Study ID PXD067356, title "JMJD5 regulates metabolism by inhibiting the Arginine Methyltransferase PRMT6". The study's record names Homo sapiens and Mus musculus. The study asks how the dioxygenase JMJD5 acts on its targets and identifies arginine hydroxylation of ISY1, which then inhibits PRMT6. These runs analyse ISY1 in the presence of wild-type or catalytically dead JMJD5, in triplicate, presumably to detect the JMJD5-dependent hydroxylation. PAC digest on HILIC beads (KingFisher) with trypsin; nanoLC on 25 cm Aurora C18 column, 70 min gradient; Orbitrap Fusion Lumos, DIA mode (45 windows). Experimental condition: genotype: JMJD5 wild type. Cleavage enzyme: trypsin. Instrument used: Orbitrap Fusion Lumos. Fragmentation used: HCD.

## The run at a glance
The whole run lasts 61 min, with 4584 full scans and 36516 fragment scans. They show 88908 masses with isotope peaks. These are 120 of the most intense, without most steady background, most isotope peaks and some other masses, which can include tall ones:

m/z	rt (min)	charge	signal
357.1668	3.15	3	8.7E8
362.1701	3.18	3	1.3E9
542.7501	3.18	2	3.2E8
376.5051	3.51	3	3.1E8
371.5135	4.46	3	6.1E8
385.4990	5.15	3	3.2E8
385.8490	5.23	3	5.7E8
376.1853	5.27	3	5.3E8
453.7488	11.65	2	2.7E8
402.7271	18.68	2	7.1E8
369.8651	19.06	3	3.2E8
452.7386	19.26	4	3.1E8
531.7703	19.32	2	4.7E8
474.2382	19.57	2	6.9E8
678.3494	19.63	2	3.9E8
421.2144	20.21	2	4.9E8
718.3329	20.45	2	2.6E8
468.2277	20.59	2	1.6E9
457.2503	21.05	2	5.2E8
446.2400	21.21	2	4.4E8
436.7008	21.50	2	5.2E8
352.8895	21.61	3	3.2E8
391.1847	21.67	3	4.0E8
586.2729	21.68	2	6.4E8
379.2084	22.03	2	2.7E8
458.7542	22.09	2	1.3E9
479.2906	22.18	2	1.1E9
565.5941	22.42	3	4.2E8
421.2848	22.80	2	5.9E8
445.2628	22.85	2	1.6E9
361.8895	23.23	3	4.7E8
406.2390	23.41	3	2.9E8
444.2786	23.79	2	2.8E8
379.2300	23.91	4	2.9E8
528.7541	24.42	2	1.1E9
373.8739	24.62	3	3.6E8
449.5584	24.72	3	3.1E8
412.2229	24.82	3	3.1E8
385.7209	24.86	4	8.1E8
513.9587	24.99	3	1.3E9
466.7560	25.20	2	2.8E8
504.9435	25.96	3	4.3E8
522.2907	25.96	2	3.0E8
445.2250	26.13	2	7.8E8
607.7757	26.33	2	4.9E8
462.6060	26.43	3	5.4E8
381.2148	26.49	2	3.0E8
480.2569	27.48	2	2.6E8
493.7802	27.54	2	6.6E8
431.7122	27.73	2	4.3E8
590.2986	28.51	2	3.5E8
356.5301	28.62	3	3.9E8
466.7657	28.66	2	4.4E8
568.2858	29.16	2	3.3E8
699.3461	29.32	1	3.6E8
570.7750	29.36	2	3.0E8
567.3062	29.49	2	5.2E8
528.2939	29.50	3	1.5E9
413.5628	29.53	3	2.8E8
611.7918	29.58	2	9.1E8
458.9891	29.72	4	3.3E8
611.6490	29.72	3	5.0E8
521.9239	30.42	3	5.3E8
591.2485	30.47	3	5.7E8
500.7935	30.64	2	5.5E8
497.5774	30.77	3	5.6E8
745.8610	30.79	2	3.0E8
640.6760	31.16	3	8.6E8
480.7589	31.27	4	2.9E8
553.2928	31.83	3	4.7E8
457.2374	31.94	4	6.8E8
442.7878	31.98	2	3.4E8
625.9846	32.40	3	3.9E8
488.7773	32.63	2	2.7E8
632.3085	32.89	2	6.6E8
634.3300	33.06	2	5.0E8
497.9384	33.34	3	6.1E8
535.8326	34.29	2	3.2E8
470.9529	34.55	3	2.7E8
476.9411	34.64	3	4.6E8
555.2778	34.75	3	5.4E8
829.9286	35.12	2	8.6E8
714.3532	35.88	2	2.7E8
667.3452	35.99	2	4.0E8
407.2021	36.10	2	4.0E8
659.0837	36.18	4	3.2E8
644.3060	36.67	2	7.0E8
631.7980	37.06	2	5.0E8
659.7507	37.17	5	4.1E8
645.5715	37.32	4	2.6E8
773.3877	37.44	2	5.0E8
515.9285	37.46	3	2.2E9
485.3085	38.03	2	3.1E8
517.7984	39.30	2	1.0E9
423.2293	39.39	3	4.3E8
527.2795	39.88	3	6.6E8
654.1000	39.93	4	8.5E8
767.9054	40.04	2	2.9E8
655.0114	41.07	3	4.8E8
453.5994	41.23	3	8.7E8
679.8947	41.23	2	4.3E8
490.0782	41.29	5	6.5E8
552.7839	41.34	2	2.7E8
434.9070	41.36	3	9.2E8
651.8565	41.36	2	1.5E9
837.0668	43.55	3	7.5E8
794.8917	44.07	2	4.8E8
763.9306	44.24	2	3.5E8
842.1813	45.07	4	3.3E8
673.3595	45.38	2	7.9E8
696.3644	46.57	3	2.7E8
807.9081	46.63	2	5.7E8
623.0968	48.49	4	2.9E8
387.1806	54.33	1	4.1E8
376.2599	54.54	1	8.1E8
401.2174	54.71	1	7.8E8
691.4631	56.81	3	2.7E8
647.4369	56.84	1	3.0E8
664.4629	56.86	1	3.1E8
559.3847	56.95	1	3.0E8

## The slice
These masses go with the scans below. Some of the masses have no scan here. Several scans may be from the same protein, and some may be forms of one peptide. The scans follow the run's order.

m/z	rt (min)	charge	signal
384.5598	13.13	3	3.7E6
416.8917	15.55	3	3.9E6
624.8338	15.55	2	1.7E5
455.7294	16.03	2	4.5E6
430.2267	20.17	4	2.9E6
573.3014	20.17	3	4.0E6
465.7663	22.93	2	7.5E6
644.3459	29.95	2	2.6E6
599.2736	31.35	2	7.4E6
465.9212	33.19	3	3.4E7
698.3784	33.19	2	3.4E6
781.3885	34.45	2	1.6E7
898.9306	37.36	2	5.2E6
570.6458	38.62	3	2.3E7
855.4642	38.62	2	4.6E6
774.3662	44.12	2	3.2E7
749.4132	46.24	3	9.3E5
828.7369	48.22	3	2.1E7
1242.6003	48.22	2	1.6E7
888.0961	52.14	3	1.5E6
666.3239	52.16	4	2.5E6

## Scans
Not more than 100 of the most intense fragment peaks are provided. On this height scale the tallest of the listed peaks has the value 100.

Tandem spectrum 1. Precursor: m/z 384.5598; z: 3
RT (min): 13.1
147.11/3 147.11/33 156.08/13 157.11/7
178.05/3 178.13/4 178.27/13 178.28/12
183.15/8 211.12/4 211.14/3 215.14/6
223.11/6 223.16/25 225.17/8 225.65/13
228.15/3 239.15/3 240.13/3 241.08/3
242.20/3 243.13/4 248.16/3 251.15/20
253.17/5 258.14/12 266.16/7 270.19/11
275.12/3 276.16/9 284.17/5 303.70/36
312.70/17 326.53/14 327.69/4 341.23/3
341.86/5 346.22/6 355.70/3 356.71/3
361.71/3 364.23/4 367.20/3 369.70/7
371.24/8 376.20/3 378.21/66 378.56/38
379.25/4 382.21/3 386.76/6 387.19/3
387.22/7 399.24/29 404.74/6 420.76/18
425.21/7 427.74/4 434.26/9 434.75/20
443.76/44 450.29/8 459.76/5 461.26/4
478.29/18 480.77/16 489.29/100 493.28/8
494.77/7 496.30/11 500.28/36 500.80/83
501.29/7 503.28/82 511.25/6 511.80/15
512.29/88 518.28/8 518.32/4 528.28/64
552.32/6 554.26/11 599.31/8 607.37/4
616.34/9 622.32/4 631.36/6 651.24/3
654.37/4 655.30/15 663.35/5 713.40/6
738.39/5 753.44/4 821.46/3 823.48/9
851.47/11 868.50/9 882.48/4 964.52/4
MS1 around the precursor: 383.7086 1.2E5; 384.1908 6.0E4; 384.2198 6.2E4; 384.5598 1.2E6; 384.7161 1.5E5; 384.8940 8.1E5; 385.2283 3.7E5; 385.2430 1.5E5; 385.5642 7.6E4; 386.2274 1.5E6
Peptide call: RLEEARLHK - 99%
From: U4/U6 small nuclear ribonucleoprotein Prp4 (PRPF4, O43172)
Peaks accounted for: 147.11 is y1 | 215.14 is int(LE-CO) | 223.16 is int(LH-CO) | 228.15 is int(AR) | 242.20 is a2 | 243.13 is int(LE) | 251.15 is int(LH) | 253.17 is b2-NH3 | 266.16 is y2-H2O | 270.19 is b2 | 284.17 is y2 | 312.70 is y5^2+ | 341.23 is int(ARL) | 369.70 is b6-NH3^2+ | 371.24 is a3 | 378.21 is b6^2+ | 378.56 is prec-H2O^3+ | 379.25 is y3-H2O | 382.21 is b3-NH3 | 399.24 is b3 | 434.75 is b7^2+ | 478.29 is int(ARLH) | 494.77 is b8-NH3^2+ | 500.28 is a4 | 503.28 is b8^2+ | 511.25 is b4-NH3 | 528.28 is b4 | 599.31 is b5 | 607.37 is y5-NH3 | 738.39 is b6-NH3 | 753.44 is y6 | 851.47 is b7-NH3 | 868.50 is b7 | 882.48 is y7

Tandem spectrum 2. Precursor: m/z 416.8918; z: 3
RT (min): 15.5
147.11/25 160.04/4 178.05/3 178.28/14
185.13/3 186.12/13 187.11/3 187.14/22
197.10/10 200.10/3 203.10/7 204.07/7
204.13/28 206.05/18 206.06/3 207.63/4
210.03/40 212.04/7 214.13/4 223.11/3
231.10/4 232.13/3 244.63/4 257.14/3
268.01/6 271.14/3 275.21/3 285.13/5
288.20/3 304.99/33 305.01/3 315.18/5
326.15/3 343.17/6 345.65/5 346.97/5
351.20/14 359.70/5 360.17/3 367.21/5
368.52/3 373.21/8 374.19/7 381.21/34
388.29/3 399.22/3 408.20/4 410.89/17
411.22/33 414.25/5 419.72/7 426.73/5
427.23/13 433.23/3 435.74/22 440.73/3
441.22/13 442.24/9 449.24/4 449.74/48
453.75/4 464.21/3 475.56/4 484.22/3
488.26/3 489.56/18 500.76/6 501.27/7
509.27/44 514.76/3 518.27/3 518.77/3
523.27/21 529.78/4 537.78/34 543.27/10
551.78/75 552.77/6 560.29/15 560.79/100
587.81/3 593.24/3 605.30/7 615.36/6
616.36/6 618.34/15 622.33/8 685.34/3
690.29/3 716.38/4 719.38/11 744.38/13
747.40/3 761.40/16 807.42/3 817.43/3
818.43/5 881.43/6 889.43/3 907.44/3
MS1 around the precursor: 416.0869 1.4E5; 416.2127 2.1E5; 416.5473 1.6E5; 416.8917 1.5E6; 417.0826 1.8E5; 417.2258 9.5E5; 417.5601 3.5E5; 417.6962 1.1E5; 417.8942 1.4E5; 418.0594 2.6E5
Peptide call: GREVYRHFGK - 99%
From: Large ribosomal subunit protein eL18 (RPL18, Q07020)
Peaks accounted for: 147.11 is y1 | 186.12 is y2-H2O | 187.11 is y2-NH3 | 197.10 is b2-NH3 | 204.13 is y2 | 214.13 is b2 | 244.63 is y4^2+ | 257.14 is int(HF-CO) | 285.13 is int(HF) | 315.18 is a3 | 326.15 is b3-NH3 | 343.17 is b3 | 351.20 is y3 | 381.21 is b6^2+ | 410.89 is prec-H2O^3+ | 411.22 is prec-NH3^3+ | 414.25 is a4 | 440.73 is b7-H2O^2+ | 441.22 is b7-NH3^2+ | 442.24 is b4 | 449.74 is b7^2+ | 453.75 is y7^2+ | 488.26 is y4 | 509.27 is y8-H2O^2+ | 514.76 is b8-NH3^2+ | 518.27 is y8^2+ | 518.77 is y8^2+ isotope | 523.27 is b8^2+ | 543.27 is b9-NH3^2+ | 551.78 is b9^2+ | 587.81 is y9-NH3^2+ | 605.30 is b5 | 744.38 is b6-NH3 | 761.40 is b6 | 807.42 is y6 | 881.43 is b7-NH3

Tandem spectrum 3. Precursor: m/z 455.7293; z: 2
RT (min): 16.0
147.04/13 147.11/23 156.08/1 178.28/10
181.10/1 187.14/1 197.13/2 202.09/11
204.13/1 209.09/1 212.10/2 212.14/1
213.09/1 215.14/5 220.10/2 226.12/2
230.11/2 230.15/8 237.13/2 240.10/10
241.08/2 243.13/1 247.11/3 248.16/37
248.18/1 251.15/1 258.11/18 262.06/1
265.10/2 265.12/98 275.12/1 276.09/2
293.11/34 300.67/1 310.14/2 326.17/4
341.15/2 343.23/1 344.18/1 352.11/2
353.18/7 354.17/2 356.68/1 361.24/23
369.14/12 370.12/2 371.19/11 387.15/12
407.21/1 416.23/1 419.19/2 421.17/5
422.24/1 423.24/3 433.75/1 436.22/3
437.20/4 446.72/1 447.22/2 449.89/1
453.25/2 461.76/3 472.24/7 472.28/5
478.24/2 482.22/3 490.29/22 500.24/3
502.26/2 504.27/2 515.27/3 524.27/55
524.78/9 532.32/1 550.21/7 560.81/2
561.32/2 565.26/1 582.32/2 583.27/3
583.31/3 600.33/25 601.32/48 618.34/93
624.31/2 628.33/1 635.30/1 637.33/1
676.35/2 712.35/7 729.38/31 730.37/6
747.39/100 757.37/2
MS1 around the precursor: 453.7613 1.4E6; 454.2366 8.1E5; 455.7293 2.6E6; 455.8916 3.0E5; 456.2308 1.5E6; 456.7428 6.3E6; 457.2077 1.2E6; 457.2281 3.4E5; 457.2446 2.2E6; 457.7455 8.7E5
Peptide call: YEQEITK - 99%
From: Ras GTPase-activating protein nGAP (RASAL2, Q9UJF2)
Peaks accounted for: 147.11 is y1 | 187.14 is int(IT-CO) | 197.13 is int(IT-H2O) | 215.14 is int(IT) | 230.11 is int(EQ-CO) | 230.15 is y2-H2O | 237.13 is y4-NH3^2+ | 240.10 is int(EQ-H2O) | 243.13 is int(EI) | 248.16 is y2 | 258.11 is int(EQ) | 265.12 is a2 | 293.11 is b2 | 300.67 is y5-H2O^2+ | 326.17 is int(EIT-H2O) | 343.23 is y3-H2O | 344.18 is int(EIT) | 353.18 is int(QEI-H2O) | 361.24 is y3 | 369.14 is int(EQE-H2O) | 371.19 is int(QEI) | 387.15 is int(EQE) | 421.17 is b3 | 446.72 is prec-H2O^2+ | 447.22 is prec-NH3^2+ | 472.24 is int(QEIT) | 472.28 is y4-H2O | 490.29 is y4 | 500.24 is int(EQEI) | 550.21 is b4 | 600.33 is y5-H2O | 601.32 is y5-NH3 | 618.34 is y5 | 729.38 is y6-H2O | 747.39 is y6

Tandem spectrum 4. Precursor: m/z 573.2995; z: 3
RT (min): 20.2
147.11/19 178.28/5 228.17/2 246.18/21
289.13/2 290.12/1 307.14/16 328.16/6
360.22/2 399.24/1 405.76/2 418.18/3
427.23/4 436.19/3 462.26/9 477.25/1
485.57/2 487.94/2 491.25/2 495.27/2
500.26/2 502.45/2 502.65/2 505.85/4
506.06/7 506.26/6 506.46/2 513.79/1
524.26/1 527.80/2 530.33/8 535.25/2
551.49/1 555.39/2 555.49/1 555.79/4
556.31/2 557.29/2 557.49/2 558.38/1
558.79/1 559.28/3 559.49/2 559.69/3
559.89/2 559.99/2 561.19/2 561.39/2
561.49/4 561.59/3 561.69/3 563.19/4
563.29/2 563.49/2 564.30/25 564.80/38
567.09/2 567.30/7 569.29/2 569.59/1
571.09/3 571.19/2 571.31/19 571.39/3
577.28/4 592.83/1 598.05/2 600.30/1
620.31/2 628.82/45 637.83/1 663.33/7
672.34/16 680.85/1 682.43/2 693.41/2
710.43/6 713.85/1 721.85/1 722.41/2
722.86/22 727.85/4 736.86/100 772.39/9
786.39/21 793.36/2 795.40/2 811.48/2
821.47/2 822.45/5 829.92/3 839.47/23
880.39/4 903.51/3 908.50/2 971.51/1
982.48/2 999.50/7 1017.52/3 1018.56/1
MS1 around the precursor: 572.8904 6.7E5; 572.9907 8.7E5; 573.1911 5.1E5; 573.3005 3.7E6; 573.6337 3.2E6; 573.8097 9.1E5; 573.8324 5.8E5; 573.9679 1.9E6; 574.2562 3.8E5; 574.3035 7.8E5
Peptide call: RARQINVSTDDSEVK - 99%
From: U4/U6 small nuclear ribonucleoprotein Prp4 (PRPF4, O43172)
Peaks accounted for: 147.11 is y1 | 228.17 is y2-H2O | 246.18 is y2 | 462.26 is y4 | 495.27 is b4-NH3 | 513.79 is b9^2+ | 567.30 is prec-H2O^3+ | 571.31 is b10^2+ | 577.28 is y5 | 620.31 is b11-NH3^2+ | 628.82 is b11^2+ | 663.33 is b12-H2O^2+ | 672.34 is b12^2+ | 722.41 is b6-NH3 | 727.85 is b13-H2O^2+ | 736.86 is b13^2+ | 772.39 is y14-H2O^2+ | 786.39 is b14^2+ | 793.36 is y7 | 821.47 is b7-NH3 | 880.39 is y8 | 908.50 is b8-NH3

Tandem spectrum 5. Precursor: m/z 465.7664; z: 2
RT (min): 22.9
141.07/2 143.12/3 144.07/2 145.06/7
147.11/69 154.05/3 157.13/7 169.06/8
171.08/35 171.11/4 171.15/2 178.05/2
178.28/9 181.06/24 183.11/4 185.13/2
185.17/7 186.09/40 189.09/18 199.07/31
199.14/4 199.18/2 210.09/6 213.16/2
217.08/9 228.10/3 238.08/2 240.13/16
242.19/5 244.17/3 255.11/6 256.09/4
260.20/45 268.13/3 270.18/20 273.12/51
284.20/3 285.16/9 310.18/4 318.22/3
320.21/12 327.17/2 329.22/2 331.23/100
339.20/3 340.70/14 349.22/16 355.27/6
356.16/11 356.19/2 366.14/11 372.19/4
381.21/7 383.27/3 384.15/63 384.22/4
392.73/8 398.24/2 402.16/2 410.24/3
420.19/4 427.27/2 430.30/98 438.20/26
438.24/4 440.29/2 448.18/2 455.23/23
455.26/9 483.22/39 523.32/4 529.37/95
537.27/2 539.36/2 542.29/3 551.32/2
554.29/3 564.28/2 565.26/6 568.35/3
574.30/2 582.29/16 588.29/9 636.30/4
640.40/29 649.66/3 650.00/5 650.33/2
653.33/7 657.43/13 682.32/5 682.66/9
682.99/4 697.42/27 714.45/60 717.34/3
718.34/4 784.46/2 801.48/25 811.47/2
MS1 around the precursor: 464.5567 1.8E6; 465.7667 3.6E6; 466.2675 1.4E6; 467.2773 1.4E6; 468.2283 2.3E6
Peptide call: ESGQVVAIK - 99%
From: Serine/threonine-protein kinase 3 (STK3, Q13188)
Peaks accounted for: 143.12 is int(VA-CO) | 145.06 is int(SG) | 147.11 is y1 | 157.13 is int(AI-CO) | 171.11 is int(VA) | 171.15 is int(VV-CO) | 185.13 is int(AI) | 186.09 is int(GQ) | 189.09 is a2 | 199.07 is b2-H2O | 199.14 is int(VV) | 217.08 is b2 | 242.19 is y2-H2O | 255.11 is int(SGQ-H2O) | 256.09 is b3-H2O | 260.20 is y2 | 270.18 is int(VVA) | 273.12 is int(SGQ) | 284.20 is int(VAI) | 285.16 is int(GQV) | 329.22 is y6^2+ | 331.23 is y3 | 349.22 is y7-NH3^2+ | 372.19 is int(SGQV) | 383.27 is int(VVAI) | 384.15 is b4-H2O | 384.22 is int(GQVV) | 392.73 is y8-NH3^2+ | 398.24 is int(QVVA) | 402.16 is b4 | 430.30 is y4 | 483.22 is b5-H2O | 529.37 is y5 | 582.29 is b6-H2O | 640.40 is y6-NH3 | 653.33 is b7-H2O | 657.43 is y6 | 697.42 is y7-NH3 | 714.45 is y7 | 784.46 is y8-NH3 | 801.48 is y8

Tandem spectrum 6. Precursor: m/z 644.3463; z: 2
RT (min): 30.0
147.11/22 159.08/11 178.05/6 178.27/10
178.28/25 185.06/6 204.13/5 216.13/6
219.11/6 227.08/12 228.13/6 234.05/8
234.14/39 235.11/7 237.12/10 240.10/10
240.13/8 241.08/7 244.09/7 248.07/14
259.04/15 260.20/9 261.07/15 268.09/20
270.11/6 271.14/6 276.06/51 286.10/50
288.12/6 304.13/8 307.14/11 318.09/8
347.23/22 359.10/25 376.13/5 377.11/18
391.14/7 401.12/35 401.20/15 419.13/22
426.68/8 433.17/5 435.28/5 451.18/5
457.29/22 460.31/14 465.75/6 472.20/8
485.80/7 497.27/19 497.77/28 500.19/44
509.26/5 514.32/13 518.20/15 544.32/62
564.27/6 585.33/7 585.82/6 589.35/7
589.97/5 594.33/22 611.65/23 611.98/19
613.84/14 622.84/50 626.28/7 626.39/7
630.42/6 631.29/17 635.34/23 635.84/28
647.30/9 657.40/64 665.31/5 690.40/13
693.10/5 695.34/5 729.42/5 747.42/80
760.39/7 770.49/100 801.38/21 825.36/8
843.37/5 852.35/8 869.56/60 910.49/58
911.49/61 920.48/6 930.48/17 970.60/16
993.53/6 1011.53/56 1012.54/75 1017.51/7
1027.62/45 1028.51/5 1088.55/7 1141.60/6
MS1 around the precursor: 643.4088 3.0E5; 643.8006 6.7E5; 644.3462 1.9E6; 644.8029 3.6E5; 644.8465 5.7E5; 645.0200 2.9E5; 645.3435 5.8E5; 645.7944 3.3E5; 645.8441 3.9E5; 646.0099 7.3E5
Peptide call: [+43.0058]-GC[+57.0215]GTVLLSGPRK - 85%
From: Large ribosomal subunit protein eL18 (RPL18, Q07020)
Peaks accounted for: 147.11 is y1 | 261.07 is b2 | 318.09 is b3 | 391.14 is a4 | 401.12 is b4-H2O | 419.13 is b4 | 435.28 is y8^2+ | 457.29 is y4 | 485.80 is y9^2+ | 500.19 is b5-H2O | 514.32 is y10^2+ | 518.20 is b5 | 544.32 is y5 | 585.33 is y11-H2O^2+ | 585.82 is y11-NH3^2+ | 594.33 is y11^2+ | 631.29 is b6 | 635.34 is prec-H2O^2+ | 635.84 is prec-NH3^2+ | 657.40 is y6 | 770.49 is y7 | 869.56 is y8 | 970.60 is y9 | 1027.62 is y10

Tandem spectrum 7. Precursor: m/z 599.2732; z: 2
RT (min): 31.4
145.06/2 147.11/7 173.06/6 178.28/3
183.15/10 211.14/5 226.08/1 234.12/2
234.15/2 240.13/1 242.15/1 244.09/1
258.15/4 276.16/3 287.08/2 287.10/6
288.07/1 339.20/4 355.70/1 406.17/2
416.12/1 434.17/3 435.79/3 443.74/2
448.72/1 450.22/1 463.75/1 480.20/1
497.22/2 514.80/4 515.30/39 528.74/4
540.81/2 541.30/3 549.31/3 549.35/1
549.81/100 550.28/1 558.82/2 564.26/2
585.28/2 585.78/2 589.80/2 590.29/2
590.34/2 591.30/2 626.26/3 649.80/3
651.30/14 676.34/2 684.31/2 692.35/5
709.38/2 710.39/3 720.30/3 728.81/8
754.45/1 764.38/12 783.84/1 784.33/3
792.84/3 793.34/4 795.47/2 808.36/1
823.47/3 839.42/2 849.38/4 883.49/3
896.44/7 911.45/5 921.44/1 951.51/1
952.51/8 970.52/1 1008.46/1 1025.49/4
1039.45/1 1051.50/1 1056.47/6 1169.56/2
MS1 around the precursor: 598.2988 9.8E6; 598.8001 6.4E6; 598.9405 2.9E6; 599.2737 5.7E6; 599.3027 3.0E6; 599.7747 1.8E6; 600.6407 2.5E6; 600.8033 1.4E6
Peptide call: [+43.0058]-ENFLSNSESK - 90%
From: Homeobox protein SIX4 (SIX4, Q9UIU6)
Peaks accounted for: 145.06 is a1 | 147.11 is y1 | 173.06 is b1 | 234.15 is y2 | 287.10 is b2 | 406.17 is a3 | 434.17 is b3 | 450.22 is y4 | 564.26 is y5 | 651.30 is y6 | 764.38 is y7 | 911.45 is y8 | 1008.46 is y9-NH3 | 1025.49 is y9

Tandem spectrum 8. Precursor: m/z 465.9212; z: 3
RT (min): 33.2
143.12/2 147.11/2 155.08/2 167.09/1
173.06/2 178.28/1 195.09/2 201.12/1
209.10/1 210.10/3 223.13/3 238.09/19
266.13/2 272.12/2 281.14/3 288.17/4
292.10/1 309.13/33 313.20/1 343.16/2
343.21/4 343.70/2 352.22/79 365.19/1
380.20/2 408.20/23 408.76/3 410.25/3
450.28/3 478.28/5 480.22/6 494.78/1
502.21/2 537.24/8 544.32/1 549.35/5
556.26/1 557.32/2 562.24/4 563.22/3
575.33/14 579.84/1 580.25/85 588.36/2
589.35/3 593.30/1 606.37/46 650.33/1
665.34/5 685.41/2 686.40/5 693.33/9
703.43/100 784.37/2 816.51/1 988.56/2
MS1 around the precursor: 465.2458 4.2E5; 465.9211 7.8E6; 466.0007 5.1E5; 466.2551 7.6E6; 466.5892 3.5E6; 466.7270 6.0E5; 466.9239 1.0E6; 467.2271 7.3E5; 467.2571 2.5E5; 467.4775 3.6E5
Peptide call: [+43.0058]-GHAVGDIPGVRFK - 85%
From: Small ribosomal subunit protein uS12 (RPS23, P62266)
Peaks accounted for: 147.11 is y1 | 155.08 is int(PG) | 173.06 is int(GD) | 209.10 is int(HA) | 210.10 is a2 | 238.09 is b2 | 272.12 is int(VGD) | 281.14 is a3 | 309.13 is b3 | 313.20 is int(GVR) | 343.16 is int(AVGD) | 343.70 is y6-NH3^2+ | 352.22 is y6^2+ | 365.19 is int(HAVG) | 380.20 is a4 | 408.20 is b4 | 408.76 is y7^2+ | 410.25 is int(PGVR) | 450.28 is y3 | 494.78 is y9^2+ | 544.32 is y10^2+ | 549.35 is y4 | 557.32 is int(PGVRF) | 562.24 is b6-H2O | 579.84 is y11^2+ | 580.25 is b6 | 589.35 is y5-NH3 | 606.37 is y5 | 665.34 is a7 | 686.40 is y6-NH3 | 693.33 is b7 | 703.43 is y6 | 816.51 is y7 | 988.56 is y9

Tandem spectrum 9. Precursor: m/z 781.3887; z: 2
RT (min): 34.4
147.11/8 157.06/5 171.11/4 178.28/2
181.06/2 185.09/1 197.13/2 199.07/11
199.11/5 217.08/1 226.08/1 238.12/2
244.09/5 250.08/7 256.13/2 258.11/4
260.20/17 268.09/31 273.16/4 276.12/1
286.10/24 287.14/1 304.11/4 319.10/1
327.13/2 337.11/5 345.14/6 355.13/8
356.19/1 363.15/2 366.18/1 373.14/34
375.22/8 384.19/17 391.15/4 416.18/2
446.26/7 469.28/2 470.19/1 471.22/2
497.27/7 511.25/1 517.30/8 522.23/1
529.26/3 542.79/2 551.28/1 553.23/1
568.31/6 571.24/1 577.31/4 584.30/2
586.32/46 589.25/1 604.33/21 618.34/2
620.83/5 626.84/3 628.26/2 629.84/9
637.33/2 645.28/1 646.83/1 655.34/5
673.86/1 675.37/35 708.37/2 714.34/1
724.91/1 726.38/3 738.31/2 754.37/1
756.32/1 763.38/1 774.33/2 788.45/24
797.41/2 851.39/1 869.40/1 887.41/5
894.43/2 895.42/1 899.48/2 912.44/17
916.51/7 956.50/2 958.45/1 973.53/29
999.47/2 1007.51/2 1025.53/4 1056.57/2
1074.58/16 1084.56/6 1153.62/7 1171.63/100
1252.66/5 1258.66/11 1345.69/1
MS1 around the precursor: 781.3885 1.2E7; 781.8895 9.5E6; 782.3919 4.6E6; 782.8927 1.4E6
Peptide call: [+42.0106]-SSSSPTGQIASAADIK - 99%
From: Homeobox protein SIX4 (SIX4, Q9UIU6)
Peaks accounted for: 147.11 is y1 | 171.11 is int(PT-CO) | 185.09 is int(SP) | 199.07 is b2-H2O | 199.11 is int(PT) | 217.08 is b2 | 238.12 is int(PTG-H2O) | 256.13 is int(PTG) | 258.11 is int(AAD) | 260.20 is y2 | 276.12 is a3 | 286.10 is b3-H2O | 287.14 is int(TGQ) | 304.11 is b3 | 345.14 is int(SAAD) | 363.15 is a4 | 373.14 is b4-H2O | 375.22 is y3 | 384.19 is int(PTGQ) | 391.15 is b4 | 446.26 is y4 | 470.19 is b5-H2O | 497.27 is int(PTGQI) | 517.30 is y5 | 568.31 is int(PTGQIA) | 571.24 is b6-H2O | 577.31 is y12-H2O^2+ | 586.32 is y12^2+ | 589.25 is b6 | 604.33 is y6 | 620.83 is y13-H2O^2+ | 628.26 is b7-H2O | 629.84 is y13^2+ | 675.37 is y7 | 756.32 is b8-H2O | 774.33 is b8 | 788.45 is y8 | 869.40 is b9-H2O | 887.41 is b9 | 899.48 is y9-NH3 | 916.51 is y9 | 956.50 is y10-NH3 | 958.45 is b10 | 973.53 is y10 | 1056.57 is y11-H2O | 1074.58 is y11 | 1153.62 is y12-H2O | 1171.63 is y12 | 1258.66 is y13 | 1345.69 is y14

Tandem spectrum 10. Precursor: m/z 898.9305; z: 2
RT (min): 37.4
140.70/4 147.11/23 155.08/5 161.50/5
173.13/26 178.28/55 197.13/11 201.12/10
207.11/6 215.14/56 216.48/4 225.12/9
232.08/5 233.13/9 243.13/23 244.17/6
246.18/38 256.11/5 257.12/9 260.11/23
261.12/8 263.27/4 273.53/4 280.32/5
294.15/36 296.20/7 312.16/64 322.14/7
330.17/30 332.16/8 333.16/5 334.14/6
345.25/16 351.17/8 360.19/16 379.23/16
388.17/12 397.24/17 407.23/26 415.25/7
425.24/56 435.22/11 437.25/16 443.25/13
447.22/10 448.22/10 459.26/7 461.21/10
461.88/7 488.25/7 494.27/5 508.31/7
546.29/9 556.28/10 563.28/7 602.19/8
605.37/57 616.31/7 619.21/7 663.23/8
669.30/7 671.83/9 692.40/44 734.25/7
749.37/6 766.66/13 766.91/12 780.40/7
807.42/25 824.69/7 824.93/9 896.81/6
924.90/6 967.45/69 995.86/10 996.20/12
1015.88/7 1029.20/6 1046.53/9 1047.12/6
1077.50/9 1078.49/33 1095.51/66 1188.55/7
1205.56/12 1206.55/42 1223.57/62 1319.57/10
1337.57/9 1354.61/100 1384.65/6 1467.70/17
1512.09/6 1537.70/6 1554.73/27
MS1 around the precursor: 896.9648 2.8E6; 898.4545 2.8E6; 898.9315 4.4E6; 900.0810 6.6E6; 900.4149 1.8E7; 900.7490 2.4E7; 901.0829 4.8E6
Peptide call: EISIMQQC[+57.0215]DSPYVVK - 99%
From: Serine/threonine-protein kinase 3 (STK3, Q13188)
Peaks accounted for: 147.11 is y1 | 173.13 is int(IS-CO) | 201.12 is int(IS) | 215.14 is a2 | 225.12 is b2-H2O | 233.13 is int(PY-CO) | 243.13 is b2 | 246.18 is y2 | 257.12 is int(QQ) | 260.11 is int(MQ) | 261.12 is int(PY) | 312.16 is b3-H2O | 330.17 is b3 | 332.16 is int(SIM) | 345.25 is y3 | 360.19 is int(PYV) | 388.17 is int(MQQ) | 415.25 is a4 | 425.24 is b4-H2O | 443.25 is b4 | 447.22 is int(SPYV) | 459.26 is int(PYVV) | 508.31 is y4 | 556.28 is b5-H2O | 605.37 is y5 | 669.30 is y11-NH3^2+ | 692.40 is y6 | 807.42 is y7 | 967.45 is y8 | 1077.50 is y9-H2O | 1078.49 is y9-NH3 | 1095.51 is y9 | 1205.56 is y10-H2O | 1206.55 is y10-NH3 | 1223.57 is y10 | 1354.61 is y11 | 1467.70 is y12 | 1537.70 is y13-NH3 | 1554.73 is y13

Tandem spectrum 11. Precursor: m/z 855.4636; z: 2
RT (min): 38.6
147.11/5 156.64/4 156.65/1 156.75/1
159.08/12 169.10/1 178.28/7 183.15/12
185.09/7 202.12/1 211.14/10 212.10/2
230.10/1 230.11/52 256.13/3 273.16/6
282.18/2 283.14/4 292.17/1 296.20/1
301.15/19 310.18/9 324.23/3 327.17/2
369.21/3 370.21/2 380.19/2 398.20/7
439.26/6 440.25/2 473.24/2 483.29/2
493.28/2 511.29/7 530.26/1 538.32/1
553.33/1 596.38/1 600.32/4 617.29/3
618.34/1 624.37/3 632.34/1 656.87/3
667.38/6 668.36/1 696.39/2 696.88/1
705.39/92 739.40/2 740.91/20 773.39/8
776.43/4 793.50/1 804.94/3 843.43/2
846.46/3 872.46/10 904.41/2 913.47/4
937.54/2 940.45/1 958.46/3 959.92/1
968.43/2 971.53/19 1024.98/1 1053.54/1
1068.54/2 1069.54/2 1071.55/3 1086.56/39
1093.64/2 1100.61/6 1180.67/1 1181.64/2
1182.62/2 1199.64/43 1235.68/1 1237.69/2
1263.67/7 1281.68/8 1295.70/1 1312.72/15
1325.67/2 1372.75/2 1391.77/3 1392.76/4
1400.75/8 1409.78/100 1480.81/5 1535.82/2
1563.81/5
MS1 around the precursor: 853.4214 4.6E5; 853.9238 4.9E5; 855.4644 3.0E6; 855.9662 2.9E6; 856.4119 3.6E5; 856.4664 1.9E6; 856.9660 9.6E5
Peptide call: TGAAPIIDVVRSGYYK - 99%
From: Large ribosomal subunit protein uL15 (RPL27A, P46776)
Peaks accounted for: 147.11 is y1 | 159.08 is b2 | 169.10 is int(AP) | 183.15 is int(PI-CO) | 202.12 is a3 | 211.14 is int(PI) | 212.10 is b3-H2O | 230.11 is b3 | 273.16 is a4 | 282.18 is int(API) | 283.14 is b4-H2O | 292.17 is y2-H2O | 301.15 is b4 | 310.18 is y2 | 324.23 is int(PII) | 370.21 is a5 | 380.19 is b5-H2O | 398.20 is b5 | 439.26 is int(PIID) | 473.24 is y3 | 483.29 is a6 | 493.28 is b6-H2O | 511.29 is b6 | 530.26 is y4 | 538.32 is int(PIIDV) | 596.38 is a7 | 600.32 is y10^2+ | 617.29 is y5 | 624.37 is b7 | 656.87 is y11^2+ | 696.39 is y12-H2O^2+ | 696.88 is y12-NH3^2+ | 705.39 is y12^2+ | 739.40 is b8 | 740.91 is y13^2+ | 773.39 is y6 | 776.43 is y14^2+ | 804.94 is y15^2+ | 846.46 is prec-H2O^2+ | 872.46 is y7 | 937.54 is b10 | 971.53 is y8 | 1068.54 is y9-H2O | 1069.54 is y9-NH3 | 1086.56 is y9 | 1093.64 is b11 | 1180.67 is b12 | 1181.64 is y10-H2O | 1182.62 is y10-NH3 | 1199.64 is y10 | 1237.69 is b13 | 1295.70 is y11-NH3 | 1312.72 is y11 | 1372.75 is a14 | 1391.77 is y12-H2O | 1392.76 is y12-NH3 | 1400.75 is b14 | 1409.78 is y12 | 1480.81 is y13 | 1535.82 is a15 | 1563.81 is b15

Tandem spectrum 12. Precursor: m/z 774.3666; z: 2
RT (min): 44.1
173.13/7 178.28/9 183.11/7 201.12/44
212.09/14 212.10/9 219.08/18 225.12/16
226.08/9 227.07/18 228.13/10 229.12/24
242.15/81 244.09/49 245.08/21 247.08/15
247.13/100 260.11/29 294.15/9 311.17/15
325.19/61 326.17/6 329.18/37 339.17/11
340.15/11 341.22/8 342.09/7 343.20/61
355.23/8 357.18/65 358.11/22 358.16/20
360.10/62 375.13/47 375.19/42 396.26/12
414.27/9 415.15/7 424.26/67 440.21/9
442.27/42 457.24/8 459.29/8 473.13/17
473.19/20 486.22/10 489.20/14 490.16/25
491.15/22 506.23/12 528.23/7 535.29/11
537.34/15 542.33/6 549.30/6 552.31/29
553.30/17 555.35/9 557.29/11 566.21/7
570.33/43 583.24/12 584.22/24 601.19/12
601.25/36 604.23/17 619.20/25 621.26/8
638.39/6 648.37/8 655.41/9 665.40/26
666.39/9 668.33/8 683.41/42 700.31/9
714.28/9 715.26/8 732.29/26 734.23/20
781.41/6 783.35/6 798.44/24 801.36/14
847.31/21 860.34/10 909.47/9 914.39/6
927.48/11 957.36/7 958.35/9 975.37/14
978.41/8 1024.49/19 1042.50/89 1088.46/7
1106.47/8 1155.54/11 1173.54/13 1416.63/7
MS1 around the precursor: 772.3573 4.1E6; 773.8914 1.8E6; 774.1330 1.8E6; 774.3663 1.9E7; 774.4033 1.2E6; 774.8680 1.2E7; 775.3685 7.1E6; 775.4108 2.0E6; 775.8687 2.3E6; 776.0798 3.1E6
Peptide call: LQTVQLDEDMQDL - 99%
From: Homeobox protein SIX4 (SIX4, Q9UIU6)
Peaks accounted for: 173.13 is int(TV-CO) | 183.11 is int(TV-H2O) | 201.12 is int(TV) | 219.08 is int(DM-CO) | 225.12 is b2-NH3 | 227.07 is int(DE-H2O) | 228.13 is int(VQ) | 229.12 is y2-H2O | 242.15 is b2 | 244.09 is int(QD) | 245.08 is int(DE) | 247.08 is int(DM) | 247.13 is y2 | 260.11 is int(MQ) | 311.17 is int(QTV-H2O) | 325.19 is b3-H2O | 326.17 is b3-NH3 | 329.18 is int(QTV) | 341.22 is int(VQL) | 342.09 is int(DED-H2O) | 343.20 is b3 | 357.18 is y3-H2O | 358.16 is y3-NH3 | 360.10 is int(DED) | 375.13 is int(DMQ) | 375.19 is y3 | 414.27 is a4 | 424.26 is b4-H2O | 442.27 is b4 | 457.24 is int(QTVQ) | 473.19 is int(LDED) | 486.22 is int(QLDE) | 489.20 is y4-NH3 | 490.16 is int(DMQD) | 491.15 is int(DEDM) | 506.23 is y4 | 542.33 is a5 | 552.31 is b5-H2O | 553.30 is b5-NH3 | 570.33 is b5 | 604.23 is y5-NH3 | 621.26 is y5 | 655.41 is a6 | 665.40 is b6-H2O | 683.41 is b6 | 732.29 is y6-H2O | 781.41 is b7-NH3 | 798.44 is b7 | 847.31 is y7-H2O | 909.47 is b8-H2O | 927.48 is b8 | 978.41 is y8 | 1024.49 is b9-H2O | 1042.50 is b9 | 1088.46 is y9-H2O | 1106.47 is y9 | 1155.54 is b10-H2O | 1173.54 is b10 | 1416.63 is b12

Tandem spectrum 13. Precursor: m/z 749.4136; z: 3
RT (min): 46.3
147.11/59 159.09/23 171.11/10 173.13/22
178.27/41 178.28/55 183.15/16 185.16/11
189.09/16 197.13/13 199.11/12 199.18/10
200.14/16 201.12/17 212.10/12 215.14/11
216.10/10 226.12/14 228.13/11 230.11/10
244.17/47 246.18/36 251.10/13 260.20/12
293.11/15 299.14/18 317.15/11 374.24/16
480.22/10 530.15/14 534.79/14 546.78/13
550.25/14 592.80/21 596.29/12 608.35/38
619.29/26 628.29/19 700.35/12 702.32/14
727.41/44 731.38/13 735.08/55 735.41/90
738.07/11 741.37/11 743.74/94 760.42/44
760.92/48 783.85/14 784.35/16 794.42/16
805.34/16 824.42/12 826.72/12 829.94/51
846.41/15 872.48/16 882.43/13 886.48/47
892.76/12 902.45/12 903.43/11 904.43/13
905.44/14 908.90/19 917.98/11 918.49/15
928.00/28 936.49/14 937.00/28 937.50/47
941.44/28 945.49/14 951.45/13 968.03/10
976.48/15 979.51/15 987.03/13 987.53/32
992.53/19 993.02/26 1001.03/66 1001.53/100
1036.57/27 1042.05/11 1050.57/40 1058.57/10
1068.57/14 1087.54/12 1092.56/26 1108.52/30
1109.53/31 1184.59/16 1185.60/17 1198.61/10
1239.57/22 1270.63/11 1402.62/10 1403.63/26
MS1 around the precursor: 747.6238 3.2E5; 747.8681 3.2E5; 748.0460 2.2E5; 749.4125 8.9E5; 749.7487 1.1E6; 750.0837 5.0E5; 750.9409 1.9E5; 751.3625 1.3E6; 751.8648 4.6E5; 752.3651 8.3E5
Peptide call: [+43.0058]-RIVSLDSANTRLMSALTQVK - 25%
From: Ras GTPase-activating protein nGAP (RASAL2, Q9UJF2), if the peptide is right
Peaks accounted for: 147.11 is y1 | 246.18 is y2 | 374.24 is y3 | 727.41 is b6 | 743.74 is prec-NH3^3+ | 760.42 is y14^2+ | 760.92 is y14^2+ isotope | 794.42 is b14^2+ | 829.94 is b15^2+ | 886.48 is b16^2+ | 917.98 is y17^2+ | 918.49 is y17^2+ isotope | 928.00 is b17-H2O^2+ | 937.00 is b17^2+ | 937.50 is b17^2+ isotope | 1001.03 is b18^2+ | 1001.53 is b18^2+ isotope | 1042.05 is b19-NH3^2+ | 1050.57 is b19^2+

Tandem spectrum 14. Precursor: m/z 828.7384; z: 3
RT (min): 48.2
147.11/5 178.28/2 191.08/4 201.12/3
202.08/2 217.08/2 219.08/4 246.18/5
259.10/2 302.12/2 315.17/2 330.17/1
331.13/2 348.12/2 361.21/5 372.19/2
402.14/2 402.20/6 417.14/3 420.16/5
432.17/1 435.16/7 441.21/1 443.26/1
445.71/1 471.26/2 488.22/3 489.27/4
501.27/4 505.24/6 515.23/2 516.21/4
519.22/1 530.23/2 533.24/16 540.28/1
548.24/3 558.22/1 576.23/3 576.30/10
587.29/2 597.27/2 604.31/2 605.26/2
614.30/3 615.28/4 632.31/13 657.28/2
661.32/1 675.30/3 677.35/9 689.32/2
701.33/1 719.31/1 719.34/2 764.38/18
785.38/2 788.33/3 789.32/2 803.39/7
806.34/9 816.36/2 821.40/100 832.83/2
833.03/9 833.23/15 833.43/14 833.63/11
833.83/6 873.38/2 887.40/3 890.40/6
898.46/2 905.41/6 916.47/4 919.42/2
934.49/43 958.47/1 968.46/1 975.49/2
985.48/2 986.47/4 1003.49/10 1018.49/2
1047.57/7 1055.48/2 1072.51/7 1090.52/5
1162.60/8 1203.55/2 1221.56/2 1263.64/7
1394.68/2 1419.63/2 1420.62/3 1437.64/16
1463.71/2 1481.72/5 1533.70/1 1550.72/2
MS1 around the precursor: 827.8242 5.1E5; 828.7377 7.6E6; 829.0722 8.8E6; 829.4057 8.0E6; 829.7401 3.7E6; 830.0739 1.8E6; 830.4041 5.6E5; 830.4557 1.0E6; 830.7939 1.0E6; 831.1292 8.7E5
Peptide call: MSSNIVSNGISMTDILGSTSQDVK - 99%
From: Homeobox protein SIX4 (SIX4, Q9UIU6)
Peaks accounted for: 147.11 is y1 | 191.08 is a2 | 201.12 is int(IS) | 202.08 is int(SN) | 217.08 is int(TD) | 219.08 is b2 | 246.18 is y2 | 259.10 is int(SNG) | 315.17 is int(SNI) | 330.17 is int(TDI) | 331.13 is int(SQD) | 348.12 is int(MTD) | 361.21 is y3 | 372.19 is int(SNGI) | 402.14 is b4-H2O | 402.20 is y8-H2O^2+ | 420.16 is b4 | 432.17 is int(TSQD) | 435.16 is int(SMTD) | 471.26 is y4-H2O | 489.27 is y4 | 505.24 is a5 | 515.23 is b5-H2O | 516.21 is b5-NH3 | 533.24 is b5 | 576.30 is y5 | 604.31 is a6 | 614.30 is b6-H2O | 615.28 is b6-NH3 | 632.31 is b6 | 677.35 is y6 | 701.33 is b7-H2O | 719.34 is b7 | 764.38 is y7 | 803.39 is y8-H2O | 816.36 is b8-NH3 | 821.40 is y8 | 873.38 is b9-NH3 | 890.40 is b9 | 916.47 is y9-H2O | 934.49 is y9 | 975.49 is a10 | 985.48 is b10-H2O | 986.47 is b10-NH3 | 1003.49 is b10 | 1047.57 is y10 | 1072.51 is b11-H2O | 1090.52 is b11 | 1162.60 is y11 | 1203.55 is b12-H2O | 1221.56 is b12 | 1263.64 is y12 | 1394.68 is y13 | 1419.63 is b14-H2O | 1420.62 is b14-NH3 | 1437.64 is b14 | 1463.71 is y14-H2O | 1481.72 is y14 | 1533.70 is b15-NH3 | 1550.72 is b15

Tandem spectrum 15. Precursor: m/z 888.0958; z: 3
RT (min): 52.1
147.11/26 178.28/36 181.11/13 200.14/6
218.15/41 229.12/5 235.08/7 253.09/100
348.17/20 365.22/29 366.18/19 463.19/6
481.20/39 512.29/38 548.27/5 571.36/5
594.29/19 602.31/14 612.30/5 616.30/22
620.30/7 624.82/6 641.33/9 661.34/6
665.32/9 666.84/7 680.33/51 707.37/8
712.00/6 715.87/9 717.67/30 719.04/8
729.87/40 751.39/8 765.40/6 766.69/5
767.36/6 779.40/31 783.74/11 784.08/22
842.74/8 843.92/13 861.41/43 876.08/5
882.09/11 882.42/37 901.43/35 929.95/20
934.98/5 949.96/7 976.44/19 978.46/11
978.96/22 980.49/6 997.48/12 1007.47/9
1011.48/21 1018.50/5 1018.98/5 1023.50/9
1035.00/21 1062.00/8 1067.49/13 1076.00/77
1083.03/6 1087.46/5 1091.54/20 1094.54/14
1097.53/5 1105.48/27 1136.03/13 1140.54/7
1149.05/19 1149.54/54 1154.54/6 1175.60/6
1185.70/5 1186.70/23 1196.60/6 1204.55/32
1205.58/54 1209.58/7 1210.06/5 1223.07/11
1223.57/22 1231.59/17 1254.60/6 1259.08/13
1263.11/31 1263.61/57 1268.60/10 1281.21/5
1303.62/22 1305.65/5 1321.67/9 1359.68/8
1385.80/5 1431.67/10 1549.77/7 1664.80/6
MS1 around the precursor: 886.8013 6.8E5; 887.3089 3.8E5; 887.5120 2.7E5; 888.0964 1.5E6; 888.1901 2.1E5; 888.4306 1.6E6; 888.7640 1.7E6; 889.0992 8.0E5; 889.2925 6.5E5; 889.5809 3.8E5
Peptide call: HDLDLIC[+57.0215]RAHQVVEDGYEFFAK - 99%
From: Serine/threonine-protein phosphatase PP1-alpha catalytic subunit (PPP1CA, P62136) (or a close relative)
Peaks accounted for: 147.11 is y1 | 200.14 is y2-H2O | 218.15 is y2 | 229.12 is int(DL) | 235.08 is b2-H2O | 253.09 is b2 | 348.17 is b3-H2O | 365.22 is y3 | 366.18 is b3 | 463.19 is b4-H2O | 481.20 is b4 | 512.29 is y4 | 594.29 is b5 | 616.30 is b10^2+ | 641.33 is y5 | 680.33 is b11^2+ | 707.37 is b6 | 729.87 is b12^2+ | 779.40 is b13^2+ | 843.92 is b14^2+ | 861.41 is y7 | 882.09 is prec-H2O^3+ | 882.42 is prec-NH3^3+ | 901.43 is b15^2+ | 929.95 is b16^2+ | 976.44 is y8 | 978.46 is y16^2+ | 978.96 is y16^2+ isotope | 1011.48 is b17^2+ | 1023.50 is b8 | 1035.00 is y17^2+ | 1067.49 is b18-NH3^2+ | 1076.00 is b18^2+ | 1083.03 is y18-NH3^2+ | 1087.46 is y9-H2O | 1091.54 is y18^2+ | 1094.54 is b9 | 1105.48 is y9 | 1149.05 is y19^2+ | 1149.54 is b19^2+ | 1204.55 is y10 | 1223.07 is b20^2+ | 1223.57 is b20^2+ isotope | 1231.59 is b10 | 1254.60 is y21-NH3^2+ | 1263.11 is y21^2+ | 1263.61 is y21^2+ isotope | 1303.62 is y11 | 1431.67 is y12

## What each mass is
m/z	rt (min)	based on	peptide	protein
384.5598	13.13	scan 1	RLEEARLHK	PRPF4
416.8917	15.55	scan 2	GREVYRHFGK	RPL18
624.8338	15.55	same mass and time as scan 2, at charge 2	GREVYRHFGK	RPL18
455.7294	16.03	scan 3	YEQEITK	RASAL2
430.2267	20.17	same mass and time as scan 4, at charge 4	RARQINVSTDDSEVK	PRPF4
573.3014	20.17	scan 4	RARQINVSTDDSEVK	PRPF4
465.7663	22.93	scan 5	ESGQVVAIK	STK3
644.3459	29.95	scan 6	[+43.0058]-GC[+57.0215]GTVLLSGPRK	RPL18
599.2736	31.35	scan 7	[+43.0058]-ENFLSNSESK	SIX4
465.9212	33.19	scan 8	[+43.0058]-GHAVGDIPGVRFK	RPS23
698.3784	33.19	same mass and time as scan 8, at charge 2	[+43.0058]-GHAVGDIPGVRFK	RPS23
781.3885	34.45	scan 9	[+42.0106]-SSSSPTGQIASAADIK	SIX4
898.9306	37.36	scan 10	EISIMQQC[+57.0215]DSPYVVK	STK3
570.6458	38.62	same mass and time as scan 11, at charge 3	TGAAPIIDVVRSGYYK	RPL27A
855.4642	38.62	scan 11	TGAAPIIDVVRSGYYK	RPL27A
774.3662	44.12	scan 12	LQTVQLDEDMQDL	SIX4
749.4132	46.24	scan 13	[+43.0058]-RIVSLDSANTRLMSALTQVK (only a guess)	RASAL2, if the peptide is right
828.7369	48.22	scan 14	MSSNIVSNGISMTDILGSTSQDVK	SIX4
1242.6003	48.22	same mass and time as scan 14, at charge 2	MSSNIVSNGISMTDILGSTSQDVK	SIX4
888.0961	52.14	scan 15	HDLDLIC[+57.0215]RAHQVVEDGYEFFAK	PPP1CA (or a close relative)
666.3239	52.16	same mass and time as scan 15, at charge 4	HDLDLIC[+57.0215]RAHQVVEDGYEFFAK	PPP1CA (or a close relative)

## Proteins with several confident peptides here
- Scans 1 and 4: 2 peptides of U4/U6 small nuclear ribonucleoprotein Prp4 (PRPF4, O43172). These scans cover residues 95-109 and 192-200 of its 522 residues.
- Scans 2 and 6: 2 peptides of Large ribosomal subunit protein eL18 (RPL18, Q07020). These scans cover residues 133-154 of its 188 residues.
- Scans 5 and 10: 2 peptides of Serine/threonine-protein kinase 3 (STK3, Q13188). These scans cover residues 48-56 and 70-84 of its 491 residues.
- Scans 7, 9, 12 and 14: 4 peptides of Homeobox protein SIX4 (SIX4, Q9UIU6). These scans cover residues 2-17, 396-419, 723-732 and 769-781 of its 781 residues.